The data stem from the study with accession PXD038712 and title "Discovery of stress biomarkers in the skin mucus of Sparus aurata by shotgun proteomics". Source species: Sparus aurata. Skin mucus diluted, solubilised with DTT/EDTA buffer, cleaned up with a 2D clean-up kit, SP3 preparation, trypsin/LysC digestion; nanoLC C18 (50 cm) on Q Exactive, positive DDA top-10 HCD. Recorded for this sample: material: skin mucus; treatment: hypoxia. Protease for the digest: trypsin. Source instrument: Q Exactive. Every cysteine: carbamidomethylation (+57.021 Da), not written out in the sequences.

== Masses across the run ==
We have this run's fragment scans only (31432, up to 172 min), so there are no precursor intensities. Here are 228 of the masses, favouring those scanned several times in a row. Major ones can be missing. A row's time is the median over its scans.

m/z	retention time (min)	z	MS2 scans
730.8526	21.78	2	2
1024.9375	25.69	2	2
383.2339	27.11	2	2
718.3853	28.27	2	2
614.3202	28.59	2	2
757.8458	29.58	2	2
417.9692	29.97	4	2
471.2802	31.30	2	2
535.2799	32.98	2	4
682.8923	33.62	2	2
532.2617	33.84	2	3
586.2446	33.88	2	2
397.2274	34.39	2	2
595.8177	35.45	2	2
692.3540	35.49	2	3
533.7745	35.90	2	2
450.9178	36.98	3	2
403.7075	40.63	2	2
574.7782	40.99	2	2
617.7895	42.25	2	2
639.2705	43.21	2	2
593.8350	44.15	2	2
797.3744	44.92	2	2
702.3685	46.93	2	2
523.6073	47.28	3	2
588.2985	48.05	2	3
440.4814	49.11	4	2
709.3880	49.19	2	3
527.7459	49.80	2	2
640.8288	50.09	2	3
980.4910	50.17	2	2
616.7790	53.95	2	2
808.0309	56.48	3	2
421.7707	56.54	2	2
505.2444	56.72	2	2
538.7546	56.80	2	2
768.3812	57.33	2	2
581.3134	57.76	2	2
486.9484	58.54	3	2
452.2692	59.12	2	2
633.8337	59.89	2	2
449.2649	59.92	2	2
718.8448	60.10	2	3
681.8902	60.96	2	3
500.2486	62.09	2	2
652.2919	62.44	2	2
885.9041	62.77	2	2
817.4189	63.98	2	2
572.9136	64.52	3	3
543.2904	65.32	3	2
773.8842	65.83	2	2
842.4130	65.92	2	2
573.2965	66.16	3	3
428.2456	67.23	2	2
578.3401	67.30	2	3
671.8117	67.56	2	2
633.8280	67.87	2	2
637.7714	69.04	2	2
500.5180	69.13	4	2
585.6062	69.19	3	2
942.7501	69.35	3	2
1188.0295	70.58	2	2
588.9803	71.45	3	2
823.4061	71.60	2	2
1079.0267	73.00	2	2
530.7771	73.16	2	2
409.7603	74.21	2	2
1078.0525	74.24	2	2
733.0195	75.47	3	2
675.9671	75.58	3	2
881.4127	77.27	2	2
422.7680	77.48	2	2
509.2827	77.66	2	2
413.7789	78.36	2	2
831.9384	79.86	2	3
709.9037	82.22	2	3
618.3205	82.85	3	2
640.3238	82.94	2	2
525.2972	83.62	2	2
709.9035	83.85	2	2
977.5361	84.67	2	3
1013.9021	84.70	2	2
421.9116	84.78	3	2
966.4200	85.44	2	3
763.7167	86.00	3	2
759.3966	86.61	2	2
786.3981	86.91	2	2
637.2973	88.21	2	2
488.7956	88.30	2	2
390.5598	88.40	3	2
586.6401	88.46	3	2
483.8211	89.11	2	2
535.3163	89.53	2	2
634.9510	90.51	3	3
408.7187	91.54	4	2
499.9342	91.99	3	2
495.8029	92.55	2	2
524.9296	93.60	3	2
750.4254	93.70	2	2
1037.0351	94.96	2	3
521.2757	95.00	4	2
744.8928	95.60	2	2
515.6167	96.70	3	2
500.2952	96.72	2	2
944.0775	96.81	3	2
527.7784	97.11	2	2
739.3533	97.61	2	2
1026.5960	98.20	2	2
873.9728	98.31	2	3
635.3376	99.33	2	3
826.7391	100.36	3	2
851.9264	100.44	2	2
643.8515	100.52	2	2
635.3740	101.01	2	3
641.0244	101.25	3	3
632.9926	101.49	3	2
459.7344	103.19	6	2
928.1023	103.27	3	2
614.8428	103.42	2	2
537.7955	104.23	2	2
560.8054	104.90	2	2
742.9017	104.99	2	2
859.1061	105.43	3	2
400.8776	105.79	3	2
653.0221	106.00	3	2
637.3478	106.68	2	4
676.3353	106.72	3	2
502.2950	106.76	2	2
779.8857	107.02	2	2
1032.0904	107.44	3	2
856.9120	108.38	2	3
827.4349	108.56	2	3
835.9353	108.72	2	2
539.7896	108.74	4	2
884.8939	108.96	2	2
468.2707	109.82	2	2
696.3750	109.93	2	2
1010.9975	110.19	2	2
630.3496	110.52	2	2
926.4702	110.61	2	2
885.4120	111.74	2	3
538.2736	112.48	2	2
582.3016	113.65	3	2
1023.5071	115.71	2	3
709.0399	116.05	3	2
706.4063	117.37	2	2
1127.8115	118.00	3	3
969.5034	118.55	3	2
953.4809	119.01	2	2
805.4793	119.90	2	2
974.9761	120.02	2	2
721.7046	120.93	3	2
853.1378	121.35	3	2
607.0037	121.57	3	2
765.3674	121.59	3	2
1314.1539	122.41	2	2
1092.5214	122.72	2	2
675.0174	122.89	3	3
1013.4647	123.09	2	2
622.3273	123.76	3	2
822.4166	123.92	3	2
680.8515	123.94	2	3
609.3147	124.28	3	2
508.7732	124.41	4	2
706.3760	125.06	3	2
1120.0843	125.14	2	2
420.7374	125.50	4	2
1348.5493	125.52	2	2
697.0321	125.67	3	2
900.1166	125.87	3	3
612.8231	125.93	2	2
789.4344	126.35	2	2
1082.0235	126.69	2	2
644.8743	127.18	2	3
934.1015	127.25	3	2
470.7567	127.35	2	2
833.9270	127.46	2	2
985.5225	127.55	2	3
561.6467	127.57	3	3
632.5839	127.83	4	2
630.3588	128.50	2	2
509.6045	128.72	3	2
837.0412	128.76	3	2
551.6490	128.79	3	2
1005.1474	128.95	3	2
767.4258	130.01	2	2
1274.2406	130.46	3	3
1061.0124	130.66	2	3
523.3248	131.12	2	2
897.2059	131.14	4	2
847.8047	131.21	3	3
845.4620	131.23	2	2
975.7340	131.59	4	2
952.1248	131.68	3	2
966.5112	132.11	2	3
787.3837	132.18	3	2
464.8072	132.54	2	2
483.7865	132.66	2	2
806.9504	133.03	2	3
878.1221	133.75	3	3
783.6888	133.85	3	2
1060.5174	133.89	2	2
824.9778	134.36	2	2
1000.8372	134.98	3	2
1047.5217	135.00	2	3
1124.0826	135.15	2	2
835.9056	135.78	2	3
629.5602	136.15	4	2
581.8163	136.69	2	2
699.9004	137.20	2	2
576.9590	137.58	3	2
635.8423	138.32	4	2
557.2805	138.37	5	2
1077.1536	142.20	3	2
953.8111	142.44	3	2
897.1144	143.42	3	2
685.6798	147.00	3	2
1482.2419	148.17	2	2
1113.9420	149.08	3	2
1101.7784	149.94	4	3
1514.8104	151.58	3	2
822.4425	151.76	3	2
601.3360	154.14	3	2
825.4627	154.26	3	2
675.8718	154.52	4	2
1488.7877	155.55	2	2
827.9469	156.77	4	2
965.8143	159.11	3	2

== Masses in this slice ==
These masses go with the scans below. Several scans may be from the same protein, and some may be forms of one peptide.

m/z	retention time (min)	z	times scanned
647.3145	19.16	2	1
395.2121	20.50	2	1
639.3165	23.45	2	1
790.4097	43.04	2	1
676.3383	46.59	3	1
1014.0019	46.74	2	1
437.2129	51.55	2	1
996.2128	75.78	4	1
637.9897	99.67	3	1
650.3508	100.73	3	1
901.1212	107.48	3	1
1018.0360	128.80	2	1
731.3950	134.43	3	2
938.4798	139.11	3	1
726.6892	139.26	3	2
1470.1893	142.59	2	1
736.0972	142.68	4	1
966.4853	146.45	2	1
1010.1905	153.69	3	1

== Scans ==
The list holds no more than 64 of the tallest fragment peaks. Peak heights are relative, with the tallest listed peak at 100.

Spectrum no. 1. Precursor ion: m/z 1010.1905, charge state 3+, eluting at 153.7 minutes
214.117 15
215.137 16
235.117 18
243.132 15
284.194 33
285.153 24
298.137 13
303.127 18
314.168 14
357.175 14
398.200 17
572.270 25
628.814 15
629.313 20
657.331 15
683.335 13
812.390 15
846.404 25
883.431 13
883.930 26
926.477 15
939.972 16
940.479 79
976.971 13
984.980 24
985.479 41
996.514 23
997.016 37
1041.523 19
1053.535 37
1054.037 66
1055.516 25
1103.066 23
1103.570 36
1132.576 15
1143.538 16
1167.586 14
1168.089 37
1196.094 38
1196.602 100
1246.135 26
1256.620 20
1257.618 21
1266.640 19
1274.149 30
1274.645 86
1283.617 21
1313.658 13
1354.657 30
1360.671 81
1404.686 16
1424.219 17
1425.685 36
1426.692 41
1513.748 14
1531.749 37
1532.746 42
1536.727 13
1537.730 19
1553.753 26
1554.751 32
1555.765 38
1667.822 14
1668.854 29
Top hit: NAVAACQIIRDTLELPMTAEELLAETR [weak, 60%]; alternatively something else [weak, 40%]
Source protein: Pseudouridine-5'-phosphatase (PUDP, A0A671YEZ5), if the peptide is right
Matched peaks: y10 (1132.576), y12 (1360.671), b3 (285.153), b12 (1313.658), b12++ (657.331), b14 (1555.765), b15 (1668.854), b17-H2O++ (939.972), b17-NH3++ (940.479)

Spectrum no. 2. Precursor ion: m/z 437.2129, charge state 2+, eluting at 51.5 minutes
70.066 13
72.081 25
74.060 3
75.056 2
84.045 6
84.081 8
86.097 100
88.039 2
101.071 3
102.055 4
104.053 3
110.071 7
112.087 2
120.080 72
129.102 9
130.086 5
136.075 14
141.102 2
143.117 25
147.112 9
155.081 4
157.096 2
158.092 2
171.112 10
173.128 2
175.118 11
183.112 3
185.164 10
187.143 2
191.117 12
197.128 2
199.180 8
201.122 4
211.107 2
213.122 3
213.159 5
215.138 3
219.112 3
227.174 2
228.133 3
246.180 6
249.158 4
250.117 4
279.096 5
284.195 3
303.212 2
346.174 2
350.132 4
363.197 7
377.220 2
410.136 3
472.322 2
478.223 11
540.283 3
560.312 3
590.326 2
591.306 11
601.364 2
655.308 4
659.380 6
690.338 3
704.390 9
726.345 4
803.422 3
Top hit: FADYMVK [very strong, 99%]
Source protein: Glycine--tRNA ligase (GARS1, A0A671WEN4)
Matched peaks: y1 (147.112), y2 (246.180), y3 (377.220), y4 (540.283), y5 (655.308), y6 (726.345), b2 (219.112), y1-H2O (129.102), y1-NH3 (130.086), a2 (191.117), int ADY (350.132), int DYM (410.136), V immonium (72.081), K-NH3 immonium (84.081), D immonium (88.039), M immonium (104.053), F immonium (120.080), Y immonium (136.075)
Probable co-eluting peptide: GILLDTSR (2+), giving b2 (171.112), y1 (175.118), b3 (284.195), y3 (363.197), y4 (478.223), y5 (591.306), y6 (704.390)

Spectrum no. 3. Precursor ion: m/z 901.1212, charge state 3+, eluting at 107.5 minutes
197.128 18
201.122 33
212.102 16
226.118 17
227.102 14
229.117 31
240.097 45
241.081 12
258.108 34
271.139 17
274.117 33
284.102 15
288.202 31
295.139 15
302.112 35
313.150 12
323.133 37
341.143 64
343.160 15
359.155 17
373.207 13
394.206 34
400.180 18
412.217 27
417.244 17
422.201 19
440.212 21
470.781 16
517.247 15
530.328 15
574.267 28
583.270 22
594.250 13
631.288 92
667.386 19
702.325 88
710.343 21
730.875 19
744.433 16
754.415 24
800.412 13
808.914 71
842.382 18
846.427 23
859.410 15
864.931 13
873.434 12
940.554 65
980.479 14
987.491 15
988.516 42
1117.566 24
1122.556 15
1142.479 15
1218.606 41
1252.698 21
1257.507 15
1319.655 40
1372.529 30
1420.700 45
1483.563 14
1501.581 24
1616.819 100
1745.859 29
Top hit: EQTVGNVEVEPVTTTESFSHIEIR [strong, 90%]
Source protein: LRR binding FLII interacting protein 1 (LRRFIP1, A0A671VB21)
Matched peaks: y2 (288.202), y3 (417.244), y4 (530.328), y5 (667.386), y6 (754.415), y8 (988.516), y9 (1117.566), y10 (1218.606), y11 (1319.655), y12 (1420.700), y14 (1616.819), y14++ (808.914), y15 (1745.859), y15++ (873.434), y17++ (987.491), y20++ (1122.556), b2 (258.108), b3 (359.155), b2-H2O (240.097), b2-NH3 (241.081), b3-H2O (341.143), b4-H2O (440.212), b7-H2O (710.343), int PV (197.128), int TV (201.122), int EP (227.102), int VE (229.117), int VGN (271.139), int NVE (343.160), int GNVE (400.180)

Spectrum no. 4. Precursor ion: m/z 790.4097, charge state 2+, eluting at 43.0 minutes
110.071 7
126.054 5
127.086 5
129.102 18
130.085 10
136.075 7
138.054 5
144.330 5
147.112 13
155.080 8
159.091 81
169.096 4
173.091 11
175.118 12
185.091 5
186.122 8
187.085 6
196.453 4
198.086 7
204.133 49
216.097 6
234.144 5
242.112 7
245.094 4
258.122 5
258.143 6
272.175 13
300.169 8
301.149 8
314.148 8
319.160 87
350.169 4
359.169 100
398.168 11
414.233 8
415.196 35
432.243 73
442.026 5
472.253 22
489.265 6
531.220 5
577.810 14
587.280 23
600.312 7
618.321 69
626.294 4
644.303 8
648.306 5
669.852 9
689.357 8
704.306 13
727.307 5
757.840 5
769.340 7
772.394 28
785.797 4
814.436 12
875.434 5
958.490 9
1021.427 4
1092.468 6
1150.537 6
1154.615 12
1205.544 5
Top hit: GPSPSPVGSPASVTPSR [strong, 90%]
Source protein: AT-rich interaction domain 1A (ARID1A, A0A671UTF7)
Matched peaks: y1 (175.118), y8 (814.436), y10 (958.490), y12 (1154.615), y12++ (577.810), y14++ (669.852), b2 (155.080), b3 (242.112), a2 (127.086)

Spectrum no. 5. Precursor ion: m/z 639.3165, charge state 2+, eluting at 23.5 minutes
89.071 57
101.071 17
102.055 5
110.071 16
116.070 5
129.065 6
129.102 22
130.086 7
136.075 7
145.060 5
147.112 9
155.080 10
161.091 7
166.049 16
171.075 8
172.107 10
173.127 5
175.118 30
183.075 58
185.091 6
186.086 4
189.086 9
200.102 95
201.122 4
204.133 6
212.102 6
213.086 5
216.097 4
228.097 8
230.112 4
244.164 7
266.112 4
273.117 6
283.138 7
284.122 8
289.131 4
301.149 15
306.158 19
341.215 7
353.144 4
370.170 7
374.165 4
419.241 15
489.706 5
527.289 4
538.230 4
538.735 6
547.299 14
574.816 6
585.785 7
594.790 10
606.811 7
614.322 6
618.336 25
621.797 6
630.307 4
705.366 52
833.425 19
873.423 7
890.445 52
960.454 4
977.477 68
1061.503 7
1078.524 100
Top hit: AQTSGQSAQIMR [very strong, 99%]
Source protein: a variant or close relative of Glycine--tRNA ligase (GARS1, A0A671WEN4)
Matched peaks: y1 (175.118), y2 (306.158), y3 (419.241), y4 (547.299), y5 (618.336), y6 (705.366), y7 (833.425), y8 (890.445), y9 (977.477), y10 (1078.524), b2 (200.102), b3 (301.149), y2-NH3 (289.131), y8-NH3 (873.423), y9-NH3 (960.454), y10-NH3 (1061.503), y11-H2O++ (594.790), b2-NH3 (183.075), b3-H2O (283.138), b3-NH3 (284.122), b4-H2O (370.170), a2 (172.107), precursor-H2O++ (630.307), int SG (145.060), int TS-CO (161.091), int TS-H2O (171.075), int GQ (186.086), int TS (189.086), int QT-H2O (212.102), int QS (216.097), int QT (230.112), int SGQ (273.117), int QTSG (374.165), Q immonium (101.071)

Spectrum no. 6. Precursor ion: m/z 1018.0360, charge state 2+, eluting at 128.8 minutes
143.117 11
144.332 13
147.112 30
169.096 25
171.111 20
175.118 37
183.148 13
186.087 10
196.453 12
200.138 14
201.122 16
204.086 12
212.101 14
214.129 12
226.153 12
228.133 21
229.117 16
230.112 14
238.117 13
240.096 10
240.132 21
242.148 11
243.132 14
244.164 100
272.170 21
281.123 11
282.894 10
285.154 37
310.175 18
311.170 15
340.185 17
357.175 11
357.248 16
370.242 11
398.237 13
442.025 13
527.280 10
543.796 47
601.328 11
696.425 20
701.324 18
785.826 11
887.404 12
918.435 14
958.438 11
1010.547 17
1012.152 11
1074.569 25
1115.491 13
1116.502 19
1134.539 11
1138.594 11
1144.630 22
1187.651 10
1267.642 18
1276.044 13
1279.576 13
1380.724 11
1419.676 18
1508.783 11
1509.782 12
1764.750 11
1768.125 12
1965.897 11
Top hit: GLNLEQLEQADQPELIPK [very strong, 99%]
Source protein: Serpin family A member 10 (SERPINA10, A0A671W5J0)
Matched peaks: y1 (147.112), y2 (244.164), y3 (357.248), y6 (696.425), y9 (1010.547), y10 (1138.594), y11 (1267.642), y12 (1380.724), y13 (1508.783), b2 (171.111), b3 (285.154), b4 (398.237), b5 (527.280), y2-H2O (226.153), b13-NH3 (1419.676), a2 (143.117), a4 (370.242), int PEL (340.185), int NLE (357.175), y13 isotope (1509.782)

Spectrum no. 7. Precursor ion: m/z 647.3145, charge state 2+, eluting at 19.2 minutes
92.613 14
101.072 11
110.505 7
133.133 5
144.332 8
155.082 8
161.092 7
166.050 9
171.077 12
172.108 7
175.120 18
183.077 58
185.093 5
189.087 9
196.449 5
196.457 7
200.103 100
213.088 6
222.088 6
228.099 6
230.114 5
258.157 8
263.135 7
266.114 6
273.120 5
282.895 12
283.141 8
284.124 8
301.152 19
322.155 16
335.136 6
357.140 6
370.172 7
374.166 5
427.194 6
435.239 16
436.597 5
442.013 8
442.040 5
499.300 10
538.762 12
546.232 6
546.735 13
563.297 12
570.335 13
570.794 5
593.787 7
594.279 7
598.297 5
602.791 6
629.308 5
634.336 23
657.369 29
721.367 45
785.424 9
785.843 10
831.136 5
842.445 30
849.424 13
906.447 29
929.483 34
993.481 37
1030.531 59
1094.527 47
Against scan 5, the neutral mass is about 16.00 Da heavier. The peaks in common include scan 5's b2, b3 and y1. Shifted by that mass: scan 5's y2 to 322.155, y3 to 435.239, y4 to 563.297, y5 to 634.336, y6 to 721.367.
Top hit: AQTSGQSAQIM[+15.9949]R [very strong, 99%]
Source protein: a variant or close relative of Glycine--tRNA ligase (GARS1, A0A671WEN4)
Matched peaks: y1 (175.120), y2 (322.155), y3 (435.239), y4 (563.297), y5 (634.336), y6 (721.367), y7 (849.424), y8 (906.447), y9 (993.481), y10 (1094.527), b2 (200.103), b3 (301.152), y2-CH4SO (258.157), y4-CH4SO (499.300), y5-CH4SO (570.335), y6-CH4SO (657.369), y7-CH4SO (785.424), y8-CH4SO (842.445), y9-CH4SO (929.483), y10-CH4SO (1030.531), y10-H2O++ (538.762), y11-H2O++ (602.791), b2-NH3 (183.077), b3-H2O (283.141), b3-NH3 (284.124), b4-H2O (370.172), b5-H2O (427.194), a2 (172.108), int TS-CO (161.092), int TS-H2O (171.077), int TS (189.087), int QT (230.114), int SGQ (273.120), int QTSG (374.166), Q immonium (101.072)

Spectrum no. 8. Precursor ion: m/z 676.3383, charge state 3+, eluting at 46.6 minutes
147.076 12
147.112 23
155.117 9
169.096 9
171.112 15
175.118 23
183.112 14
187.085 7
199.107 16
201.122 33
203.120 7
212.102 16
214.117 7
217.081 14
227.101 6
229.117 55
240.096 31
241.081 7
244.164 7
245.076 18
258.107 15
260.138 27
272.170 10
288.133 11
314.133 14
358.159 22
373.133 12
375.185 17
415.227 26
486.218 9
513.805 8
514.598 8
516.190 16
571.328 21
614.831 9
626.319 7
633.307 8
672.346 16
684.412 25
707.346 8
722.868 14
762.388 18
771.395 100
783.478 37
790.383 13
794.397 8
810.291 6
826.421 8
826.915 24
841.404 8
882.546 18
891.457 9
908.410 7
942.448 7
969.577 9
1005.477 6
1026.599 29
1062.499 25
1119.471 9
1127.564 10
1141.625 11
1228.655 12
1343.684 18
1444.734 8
Top hit: LDEQPTDSDGSVVLRPGNK [very strong, 99%]
Source protein: Thioredoxin-interacting protein (TXNIP, A0A671WEV4)
Matched peaks: y1 (147.112), y4 (415.227), y5 (571.328), y6 (684.412), y7 (783.478), y8 (882.546), y9 (969.577), y10 (1026.599), y10++ (513.805), y11 (1141.625), y12 (1228.655), y12++ (614.831), y13 (1343.684), y13++ (672.346), y14 (1444.734), y14++ (722.868), y15++ (771.395), b2 (229.117), b3 (358.159), b4 (486.218), y15-H2O++ (762.388), y16-H2O++ (826.421), y16-NH3++ (826.915), a2 (201.122), int PT-CO (171.112), int PT (199.107), int TD (217.081), int EQ-H2O (240.096), int DE (245.076), int EQ (258.107), int PTD (314.133), int DEQ (373.133), int PTDSD (516.190)

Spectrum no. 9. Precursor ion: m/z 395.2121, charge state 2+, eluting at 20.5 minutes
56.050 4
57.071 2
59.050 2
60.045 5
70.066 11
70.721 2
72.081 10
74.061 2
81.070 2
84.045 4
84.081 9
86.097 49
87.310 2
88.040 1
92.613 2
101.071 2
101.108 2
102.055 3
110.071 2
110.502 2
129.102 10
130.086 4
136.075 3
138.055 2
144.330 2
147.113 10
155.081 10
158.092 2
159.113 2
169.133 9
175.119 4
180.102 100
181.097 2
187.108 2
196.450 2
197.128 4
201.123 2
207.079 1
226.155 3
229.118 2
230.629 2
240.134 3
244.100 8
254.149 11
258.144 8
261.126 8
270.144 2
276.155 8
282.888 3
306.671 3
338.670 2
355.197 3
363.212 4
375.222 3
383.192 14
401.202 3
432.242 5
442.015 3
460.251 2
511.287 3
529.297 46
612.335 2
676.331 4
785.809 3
Top hit: LM[+15.9949]PGVEK [very strong, 99%]
Source protein: Pseudouridine-5'-phosphatase (PUDP, A0A671YEZ5)
Matched peaks: y1 (147.113), y2 (276.155), y3 (375.222), y4 (432.242), y5 (529.297), y6 (676.331), y6++ (338.670), b2 (261.126), y1-H2O (129.102), y1-NH3 (130.086), y2-H2O (258.144), y5-H2O (511.287), y6-CH4SO (612.335), y6-CH4SO++ (306.671), b2-CH4SO (197.128), precursor-CH4SO++ (363.212), int PGV (254.149), int PGVE (383.192), P immonium (70.066), V immonium (72.081), E-H2O immonium (84.045), K-NH3 immonium (84.081), L/I immonium (86.097), K immonium (101.108), E immonium (102.055)

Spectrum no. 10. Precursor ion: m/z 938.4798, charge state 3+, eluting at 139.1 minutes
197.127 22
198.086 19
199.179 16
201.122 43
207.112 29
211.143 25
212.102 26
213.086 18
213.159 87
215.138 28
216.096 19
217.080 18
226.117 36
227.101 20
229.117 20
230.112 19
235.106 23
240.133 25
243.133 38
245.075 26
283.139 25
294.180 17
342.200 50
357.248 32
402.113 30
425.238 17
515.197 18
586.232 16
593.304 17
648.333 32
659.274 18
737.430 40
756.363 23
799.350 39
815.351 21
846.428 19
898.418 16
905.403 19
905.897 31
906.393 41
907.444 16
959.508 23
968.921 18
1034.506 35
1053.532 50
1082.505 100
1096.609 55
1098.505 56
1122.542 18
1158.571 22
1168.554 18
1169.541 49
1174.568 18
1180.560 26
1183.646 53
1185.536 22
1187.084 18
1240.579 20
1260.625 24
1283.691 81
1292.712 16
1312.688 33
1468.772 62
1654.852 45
Top hit: VLEVGGYSNPAAWGVESPYVGSVHPLK at M+1 [weak, 50%]; alternatively VLEVGGYSN[+0.9840]PAAWGVESPYVGSVHPLK [very weak, 35%]; alternatively something else [very weak, 15%]
Deamidation and a 13C precursor both add about 1 Da.
Source protein: Uncharacterized LOC115578787 (LOC115578787, A0A671VS94)
Matched peaks, taking the likeliest candidate: y3 (357.248), y7 (737.430), y10 (1096.609), y11 (1183.646), y12 (1312.688), y14 (1468.772), y15 (1654.852), b2 (213.159), b3 (342.200), b12 (1158.571), y12-NH3++ (648.333), int PAA (240.133), int NPA (283.139)

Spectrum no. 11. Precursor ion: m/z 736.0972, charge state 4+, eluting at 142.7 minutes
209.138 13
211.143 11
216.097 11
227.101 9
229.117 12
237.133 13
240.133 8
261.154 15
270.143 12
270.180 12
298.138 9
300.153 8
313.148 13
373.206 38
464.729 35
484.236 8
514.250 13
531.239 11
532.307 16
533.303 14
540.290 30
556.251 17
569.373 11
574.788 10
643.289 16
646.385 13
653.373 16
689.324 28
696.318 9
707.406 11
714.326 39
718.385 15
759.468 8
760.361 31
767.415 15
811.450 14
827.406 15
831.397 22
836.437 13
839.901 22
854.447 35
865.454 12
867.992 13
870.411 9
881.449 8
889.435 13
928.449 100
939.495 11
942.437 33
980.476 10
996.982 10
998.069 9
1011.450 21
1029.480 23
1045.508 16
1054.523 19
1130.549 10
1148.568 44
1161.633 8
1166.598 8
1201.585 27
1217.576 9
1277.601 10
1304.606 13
Top hit: PLSTDEALDSLSAGFMSSTTPAAGMQPEK at M+2 [strong, 90%]
Source protein: Calpastatin (cast, A0A671UB68)
Matched peaks: y3 (373.206), y6 (689.324), y7 (760.361), y8 (831.397), y9 (928.449), y9++ (464.729), y11 (1130.549), y12 (1217.576), y13 (1304.606), b2 (211.143), b5 (514.250), b6 (643.289), b7 (714.326), b8 (827.406), b9 (942.437), y4-NH3 (484.236), b7-H2O (696.318), b10-H2O (1011.450), a3 (270.180), int SAG (216.097), int PE (227.101), int LD (229.117), int PAA (240.133), int TPA (270.143), int ALD (300.153), int PAAGMQ (556.251)

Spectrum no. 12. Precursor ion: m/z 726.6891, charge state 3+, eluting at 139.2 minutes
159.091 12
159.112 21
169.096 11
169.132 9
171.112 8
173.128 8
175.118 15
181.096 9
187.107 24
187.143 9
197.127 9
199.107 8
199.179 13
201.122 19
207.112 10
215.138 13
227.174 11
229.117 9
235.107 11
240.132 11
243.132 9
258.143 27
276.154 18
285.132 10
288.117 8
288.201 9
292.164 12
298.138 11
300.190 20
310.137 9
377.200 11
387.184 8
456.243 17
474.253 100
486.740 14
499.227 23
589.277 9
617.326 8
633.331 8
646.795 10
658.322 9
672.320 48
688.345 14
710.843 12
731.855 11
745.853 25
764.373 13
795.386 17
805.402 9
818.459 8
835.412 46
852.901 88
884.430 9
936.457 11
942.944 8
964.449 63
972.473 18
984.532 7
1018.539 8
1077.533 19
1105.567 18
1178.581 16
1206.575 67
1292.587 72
Top hit: VREFTMAEIEHFVDPTEK [very strong, 99%]
Source protein: Glycine--tRNA ligase (GARS1, A0A671WEN4)
Matched peaks: y2 (276.154), y3 (377.200), y4 (474.253), y5 (589.277), y6 (688.345), y8 (972.473), y8++ (486.740), b5 (633.331), b6 (764.373), b7 (835.412), b8 (964.449), b9 (1077.533), b10 (1206.575), b11++ (672.320), b12++ (745.853), b13++ (795.386), b14++ (852.901), y2-H2O (258.143), y4-H2O (456.243), y4-NH3++ (229.117), b16-H2O++ (942.944), a8 (936.457), a10 (1178.581), int PT-CO (171.112), int PT-H2O (181.096), int PT (199.107), int EI-CO (215.138), int EI (243.132), int HF (285.132), int HFVD (499.227)

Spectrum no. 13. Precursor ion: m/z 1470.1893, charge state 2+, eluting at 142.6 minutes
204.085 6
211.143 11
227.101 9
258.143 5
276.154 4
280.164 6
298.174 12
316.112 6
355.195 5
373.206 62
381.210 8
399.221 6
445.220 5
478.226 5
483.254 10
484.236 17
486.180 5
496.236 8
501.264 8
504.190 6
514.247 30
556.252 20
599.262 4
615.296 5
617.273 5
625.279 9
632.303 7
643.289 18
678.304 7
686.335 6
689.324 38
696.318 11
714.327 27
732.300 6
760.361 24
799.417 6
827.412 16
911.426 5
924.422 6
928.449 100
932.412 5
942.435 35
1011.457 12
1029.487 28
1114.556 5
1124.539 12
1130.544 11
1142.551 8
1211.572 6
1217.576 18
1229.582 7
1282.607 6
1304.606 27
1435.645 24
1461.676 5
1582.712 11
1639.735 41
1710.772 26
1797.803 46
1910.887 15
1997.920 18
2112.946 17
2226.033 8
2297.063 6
Top hit: PLSTDEALDSLSAGFMSSTTPAAGMQPEK [strong, 90%]
Source protein: Calpastatin (cast, A0A671UB68)
Matched peaks: y2 (276.154), y3 (373.206), y4 (501.264), y5 (632.303), y6 (689.324), y7 (760.361), y9 (928.449), y11 (1130.544), y12 (1217.576), y13 (1304.606), y14 (1435.645), y15 (1582.712), y16 (1639.735), y17 (1710.772), y18 (1797.803), y20 (1997.920), y21 (2112.946), y22 (2226.033), y23 (2297.063), b2 (211.143), b3 (298.174), b4 (399.221), b5 (514.247), b6 (643.289), b7 (714.327), b8 (827.412), b9 (942.435), b11 (1142.551), b12 (1229.582), y2-H2O (258.143), y3-H2O (355.195), y4-H2O (483.254), y4-NH3 (484.236), y9-NH3 (911.426), b3-H2O (280.164), b4-H2O (381.210), b5-H2O (496.236), b6-H2O (625.279), b7-H2O (696.318), b9-H2O (924.422), b10-H2O (1011.457), b11-H2O (1124.539), b12-H2O (1211.572), b13-H2O (1282.607), a6 (615.296), a7 (686.335), a8 (799.417), a11 (1114.556), precursor-NH3++ (1461.676), int PE (227.101), int DEA (316.112), int PAAGMQ (556.252)

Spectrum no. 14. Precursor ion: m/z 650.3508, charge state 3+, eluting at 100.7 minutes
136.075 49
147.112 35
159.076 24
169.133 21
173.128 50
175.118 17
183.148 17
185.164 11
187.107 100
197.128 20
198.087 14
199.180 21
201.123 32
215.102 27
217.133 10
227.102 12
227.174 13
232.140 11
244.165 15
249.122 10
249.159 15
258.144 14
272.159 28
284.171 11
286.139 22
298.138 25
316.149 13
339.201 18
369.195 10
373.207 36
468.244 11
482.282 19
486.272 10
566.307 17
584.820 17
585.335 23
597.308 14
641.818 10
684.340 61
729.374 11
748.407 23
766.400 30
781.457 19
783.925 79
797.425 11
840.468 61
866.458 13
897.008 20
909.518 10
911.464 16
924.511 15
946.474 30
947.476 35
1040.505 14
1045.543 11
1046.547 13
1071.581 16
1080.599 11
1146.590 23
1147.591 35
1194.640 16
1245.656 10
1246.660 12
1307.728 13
Top hit: VPLQFPVQENISDLHGR [strong, 90%]
Source protein: FERRY endosomal RAB5 effector complex subunit 3 (FERRY3, A0A671URY9)
Matched peaks: y1 (175.118), y2 (232.140), y3 (369.195), y4 (482.282), y5 (597.308), y6 (684.340), y7 (797.425), y8 (911.464), y9 (1040.505), b2 (197.128), b5 (585.335), b7 (781.457), b8 (909.518), a2 (169.133)

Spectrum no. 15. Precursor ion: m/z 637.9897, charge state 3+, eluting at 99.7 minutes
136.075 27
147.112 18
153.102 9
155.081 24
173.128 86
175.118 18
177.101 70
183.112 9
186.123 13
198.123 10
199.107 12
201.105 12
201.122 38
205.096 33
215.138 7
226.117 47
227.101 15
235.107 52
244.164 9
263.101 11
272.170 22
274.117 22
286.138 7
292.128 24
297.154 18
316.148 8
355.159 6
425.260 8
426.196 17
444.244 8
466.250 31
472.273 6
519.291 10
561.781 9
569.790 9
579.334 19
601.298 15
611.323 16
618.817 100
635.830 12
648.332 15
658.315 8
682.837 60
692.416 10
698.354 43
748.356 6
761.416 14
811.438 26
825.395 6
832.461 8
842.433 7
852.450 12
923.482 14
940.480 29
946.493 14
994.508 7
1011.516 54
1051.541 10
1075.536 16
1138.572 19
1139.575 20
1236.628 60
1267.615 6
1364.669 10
Top hit: GFSLDGVPQAEISGEHLR [very strong, 99%]
Source protein: Glypican-1 (GPC1, A0A671XN67)
Matched peaks: y1 (175.118), y3 (425.260), y5 (611.323), y6 (698.354), y7 (811.438), y8 (940.480), y9 (1011.516), y10 (1139.575), y11 (1236.628), y11++ (618.817), b2 (205.096), b3 (292.128), y10-NH3++ (561.781), b3-H2O (274.117), b7-H2O (658.315), a2 (177.101), int SL-CO (173.128), int SL-H2O (183.112), int PQ-CO (198.123), int SL (201.122), int PQ (226.117), int FS (235.107), int LDG (286.138), int PQA (297.154), int SLD (316.148), int PQAE (426.196)

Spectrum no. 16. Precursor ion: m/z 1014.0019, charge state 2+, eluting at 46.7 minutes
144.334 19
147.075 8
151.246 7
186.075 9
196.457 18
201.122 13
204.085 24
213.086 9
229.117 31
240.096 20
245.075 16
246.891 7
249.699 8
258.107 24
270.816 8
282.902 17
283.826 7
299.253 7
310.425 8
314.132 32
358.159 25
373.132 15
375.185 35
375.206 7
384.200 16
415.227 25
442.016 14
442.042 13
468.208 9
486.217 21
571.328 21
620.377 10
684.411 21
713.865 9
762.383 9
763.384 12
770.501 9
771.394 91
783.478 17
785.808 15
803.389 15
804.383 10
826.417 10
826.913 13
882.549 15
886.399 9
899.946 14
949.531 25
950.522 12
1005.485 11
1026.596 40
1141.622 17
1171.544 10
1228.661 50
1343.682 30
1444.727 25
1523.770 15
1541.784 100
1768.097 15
Same neutral mass as scan 8, at another charge and at about the same time. Recurring here: that scan's y7, y8, y10, y11, y12, y13, y14 and y15++.
Top hit: LDEQPTDSDGSVVLRPGNK [very strong, 99%]
Source protein: Thioredoxin-interacting protein (TXNIP, A0A671WEV4)
Matched peaks: y4 (415.227), y5 (571.328), y6 (684.411), y7 (783.478), y8 (882.549), y10 (1026.596), y11 (1141.622), y12 (1228.661), y13 (1343.682), y14 (1444.727), y15 (1541.784), y15++ (771.394), y17++ (899.946), b2 (229.117), b3 (358.159), b4 (486.217), y14-H2O++ (713.865), y15-H2O (1523.770), y15-H2O++ (762.383), y16-H2O++ (826.417), y16-NH3++ (826.913), b4-H2O (468.208), a2 (201.122), precursor-NH3++ (1005.485), int EQ-H2O (240.096), int DE (245.075), int EQ (258.107), int PTD (314.132), int DEQ (373.132)

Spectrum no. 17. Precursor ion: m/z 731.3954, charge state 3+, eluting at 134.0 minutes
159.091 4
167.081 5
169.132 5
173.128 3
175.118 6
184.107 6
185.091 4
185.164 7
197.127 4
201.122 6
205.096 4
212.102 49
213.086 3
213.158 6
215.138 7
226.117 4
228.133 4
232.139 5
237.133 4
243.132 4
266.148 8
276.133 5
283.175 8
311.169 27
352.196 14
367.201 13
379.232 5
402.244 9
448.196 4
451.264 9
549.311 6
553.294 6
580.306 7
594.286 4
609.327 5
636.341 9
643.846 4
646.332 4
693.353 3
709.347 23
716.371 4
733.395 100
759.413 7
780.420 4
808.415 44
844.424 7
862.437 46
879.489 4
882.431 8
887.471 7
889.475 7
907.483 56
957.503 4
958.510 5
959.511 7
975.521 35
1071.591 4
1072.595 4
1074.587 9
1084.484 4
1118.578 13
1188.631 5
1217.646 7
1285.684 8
Top hit: TLHVEEVVPNVIEPSFGIGR [very strong, 99%]
Source protein: Glycine--tRNA ligase (GARS1, A0A671WEN4)
Matched peaks: y1 (175.118), y2 (232.139), y4 (402.244), y5 (549.311), y6 (636.341), y7 (733.395), y7++ (367.201), y8 (862.437), y9 (975.521), y10 (1074.587), y11 (1188.631), y12 (1285.684), b2 (215.138), b3 (352.196), b4 (451.264), b5 (580.306), b6 (709.347), b7 (808.415), b8 (907.483), b10 (1118.578), b11 (1217.646), b11++ (609.327), y7-NH3 (716.371), y8-H2O (844.424), y9-H2O (957.503), b2-H2O (197.127), b8-H2O (889.475), a7 (780.420), a8 (879.489), int PS-H2O (167.081), int PN-CO (184.107), int PS (185.091), int VI-CO (185.164), int FG (205.096), int PN (212.102), int VI (213.158), int GIG (228.133), int HV (237.133), int IE (243.132), int VPN (311.169), int PNVIE (553.294), y9-H2O isotope (958.510)

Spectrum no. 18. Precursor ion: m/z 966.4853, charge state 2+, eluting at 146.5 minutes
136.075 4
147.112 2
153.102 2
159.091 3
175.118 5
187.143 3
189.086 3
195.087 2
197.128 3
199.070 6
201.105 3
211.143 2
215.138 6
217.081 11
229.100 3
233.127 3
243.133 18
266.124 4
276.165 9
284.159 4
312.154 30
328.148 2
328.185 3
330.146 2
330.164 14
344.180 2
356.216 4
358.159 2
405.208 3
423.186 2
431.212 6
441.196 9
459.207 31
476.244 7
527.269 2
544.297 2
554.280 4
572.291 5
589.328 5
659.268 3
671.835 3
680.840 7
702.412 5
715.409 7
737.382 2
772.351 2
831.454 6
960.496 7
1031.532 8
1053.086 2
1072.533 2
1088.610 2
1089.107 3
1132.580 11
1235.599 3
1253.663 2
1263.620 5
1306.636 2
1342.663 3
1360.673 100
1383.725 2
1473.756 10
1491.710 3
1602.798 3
Top hit: DTLELPMTAEELLAETR [very strong, 99%]
Source protein: Pseudouridine-5'-phosphatase (PUDP, A0A671YEZ5)
Matched peaks: y1 (175.118), y2 (276.165), y3 (405.208), y4 (476.244), y5 (589.328), y6 (702.412), y7 (831.454), y8 (960.496), y9 (1031.532), y10 (1132.580), y11 (1263.620), y12 (1360.673), y12++ (680.840), y13 (1473.756), y13++ (737.382), y14 (1602.798), b2 (217.081), b3 (330.164), b4 (459.207), b5 (572.291), y12-H2O (1342.663), y12-H2O++ (671.835), b2-H2O (199.070), b3-H2O (312.154), b4-H2O (441.196), b5-H2O (554.280), a2 (189.086), a4 (431.212), a5 (544.297), int TL-CO (187.143), int TL-H2O (197.128), int PM-CO (201.105), int LP (211.143), int TL (215.138), int PM (229.100), int LE (243.133), int PMT (330.146), int TLE (344.180), int LEL (356.216), int PMTAEE (659.268)

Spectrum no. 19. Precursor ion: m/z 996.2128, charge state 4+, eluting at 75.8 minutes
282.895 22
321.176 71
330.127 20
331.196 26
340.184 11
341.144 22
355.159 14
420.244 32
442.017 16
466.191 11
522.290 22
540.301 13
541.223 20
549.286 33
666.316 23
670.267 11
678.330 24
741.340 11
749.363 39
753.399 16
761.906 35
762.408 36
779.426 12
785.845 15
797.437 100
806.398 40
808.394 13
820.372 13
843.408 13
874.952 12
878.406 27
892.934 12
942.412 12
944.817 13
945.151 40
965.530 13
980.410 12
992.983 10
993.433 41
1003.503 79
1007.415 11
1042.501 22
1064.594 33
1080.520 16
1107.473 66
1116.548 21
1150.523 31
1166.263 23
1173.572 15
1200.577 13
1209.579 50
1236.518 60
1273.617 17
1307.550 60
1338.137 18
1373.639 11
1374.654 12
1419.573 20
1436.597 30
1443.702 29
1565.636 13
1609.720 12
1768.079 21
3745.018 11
Top hit: KEPIESIPAVSNKEPEQEPENAEEAENDEAEEVSSK [very strong, 99%]
Source protein: LRR binding FLII interacting protein 1 (LRRFIP1, A0A671VB21)
Matched peaks: y3 (321.176), y4 (420.244), y5 (549.286), y6 (678.330), y7 (749.363), y8 (878.406), y9 (993.433), y10 (1107.473), y11 (1236.518), y12 (1307.550), y13 (1436.597), y14 (1565.636), b7 (797.437), b9 (965.530), b10 (1064.594), b14++ (761.906), b16++ (874.952), b18++ (1003.503), b20++ (1116.548), b21++ (1173.572), b22+++ (806.398), b23++ (1273.617), b24++ (1338.137), b25++ (1373.639), y13-NH3 (1419.573), b7-H2O (779.426), b14-NH3++ (753.399), b22-NH3++ (1200.577), int AEE (330.127), int EPI (340.184), int PEN (341.144), int PEQ (355.159), int PIESI (540.301), int PENAE (541.223), int PENAEE (670.267), b14++ isotope (762.408)

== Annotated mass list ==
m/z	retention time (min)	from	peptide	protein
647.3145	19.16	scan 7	AQTSGQSAQIM[+15.9949]R	a variant or close relative of GARS1
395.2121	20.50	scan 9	LM[+15.9949]PGVEK	PUDP
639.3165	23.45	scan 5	AQTSGQSAQIMR	a variant or close relative of GARS1
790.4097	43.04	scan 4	GPSPSPVGSPASVTPSR	ARID1A
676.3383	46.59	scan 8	LDEQPTDSDGSVVLRPGNK	TXNIP
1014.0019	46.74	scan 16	LDEQPTDSDGSVVLRPGNK	TXNIP
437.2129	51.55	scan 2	FADYMVK	GARS1
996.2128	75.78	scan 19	KEPIESIPAVSNKEPEQEPENAEEAENDEAEEVSSK	LRRFIP1
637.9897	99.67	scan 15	GFSLDGVPQAEISGEHLR	GPC1
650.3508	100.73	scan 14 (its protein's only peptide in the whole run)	VPLQFPVQENISDLHGR	FERRY3 (rests on one peptide)
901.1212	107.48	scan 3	EQTVGNVEVEPVTTTESFSHIEIR	LRRFIP1
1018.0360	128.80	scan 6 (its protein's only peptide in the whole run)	GLNLEQLEQADQPELIPK	SERPINA10 (rests on one peptide)
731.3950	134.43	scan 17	TLHVEEVVPNVIEPSFGIGR	GARS1
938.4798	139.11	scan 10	VLEVGGYSNPAAWGVESPYVGSVHPLK at M+1 (uncertain)	Uncharacterized LOC115578787 (A0A671VS94)
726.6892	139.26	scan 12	VREFTMAEIEHFVDPTEK	GARS1
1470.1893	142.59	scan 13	PLSTDEALDSLSAGFMSSTTPAAGMQPEK	cast
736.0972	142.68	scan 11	PLSTDEALDSLSAGFMSSTTPAAGMQPEK at M+2	cast
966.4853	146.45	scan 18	DTLELPMTAEELLAETR	PUDP
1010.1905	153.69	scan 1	NAVAACQIIRDTLELPMTAEELLAETR (uncertain)	PUDP, if the peptide is right

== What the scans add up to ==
- Scans 2, 5, 7, 12 and 17: 4 peptides of Glycine--tRNA ligase (GARS1, A0A671WEN4) or of its close relatives.
- Scans 3 and 19: 2 peptides of LRR binding FLII interacting protein 1 (LRRFIP1, A0A671VB21). These scans cover residues 774-809 and 935-958 of its 1197 residues.
- Scans 9 and 18: 2 peptides of Pseudouridine-5'-phosphatase (PUDP, A0A671YEZ5). These scans cover residues 66-82 and 94-100 of its 231 residues. Scan 1 may belong here too.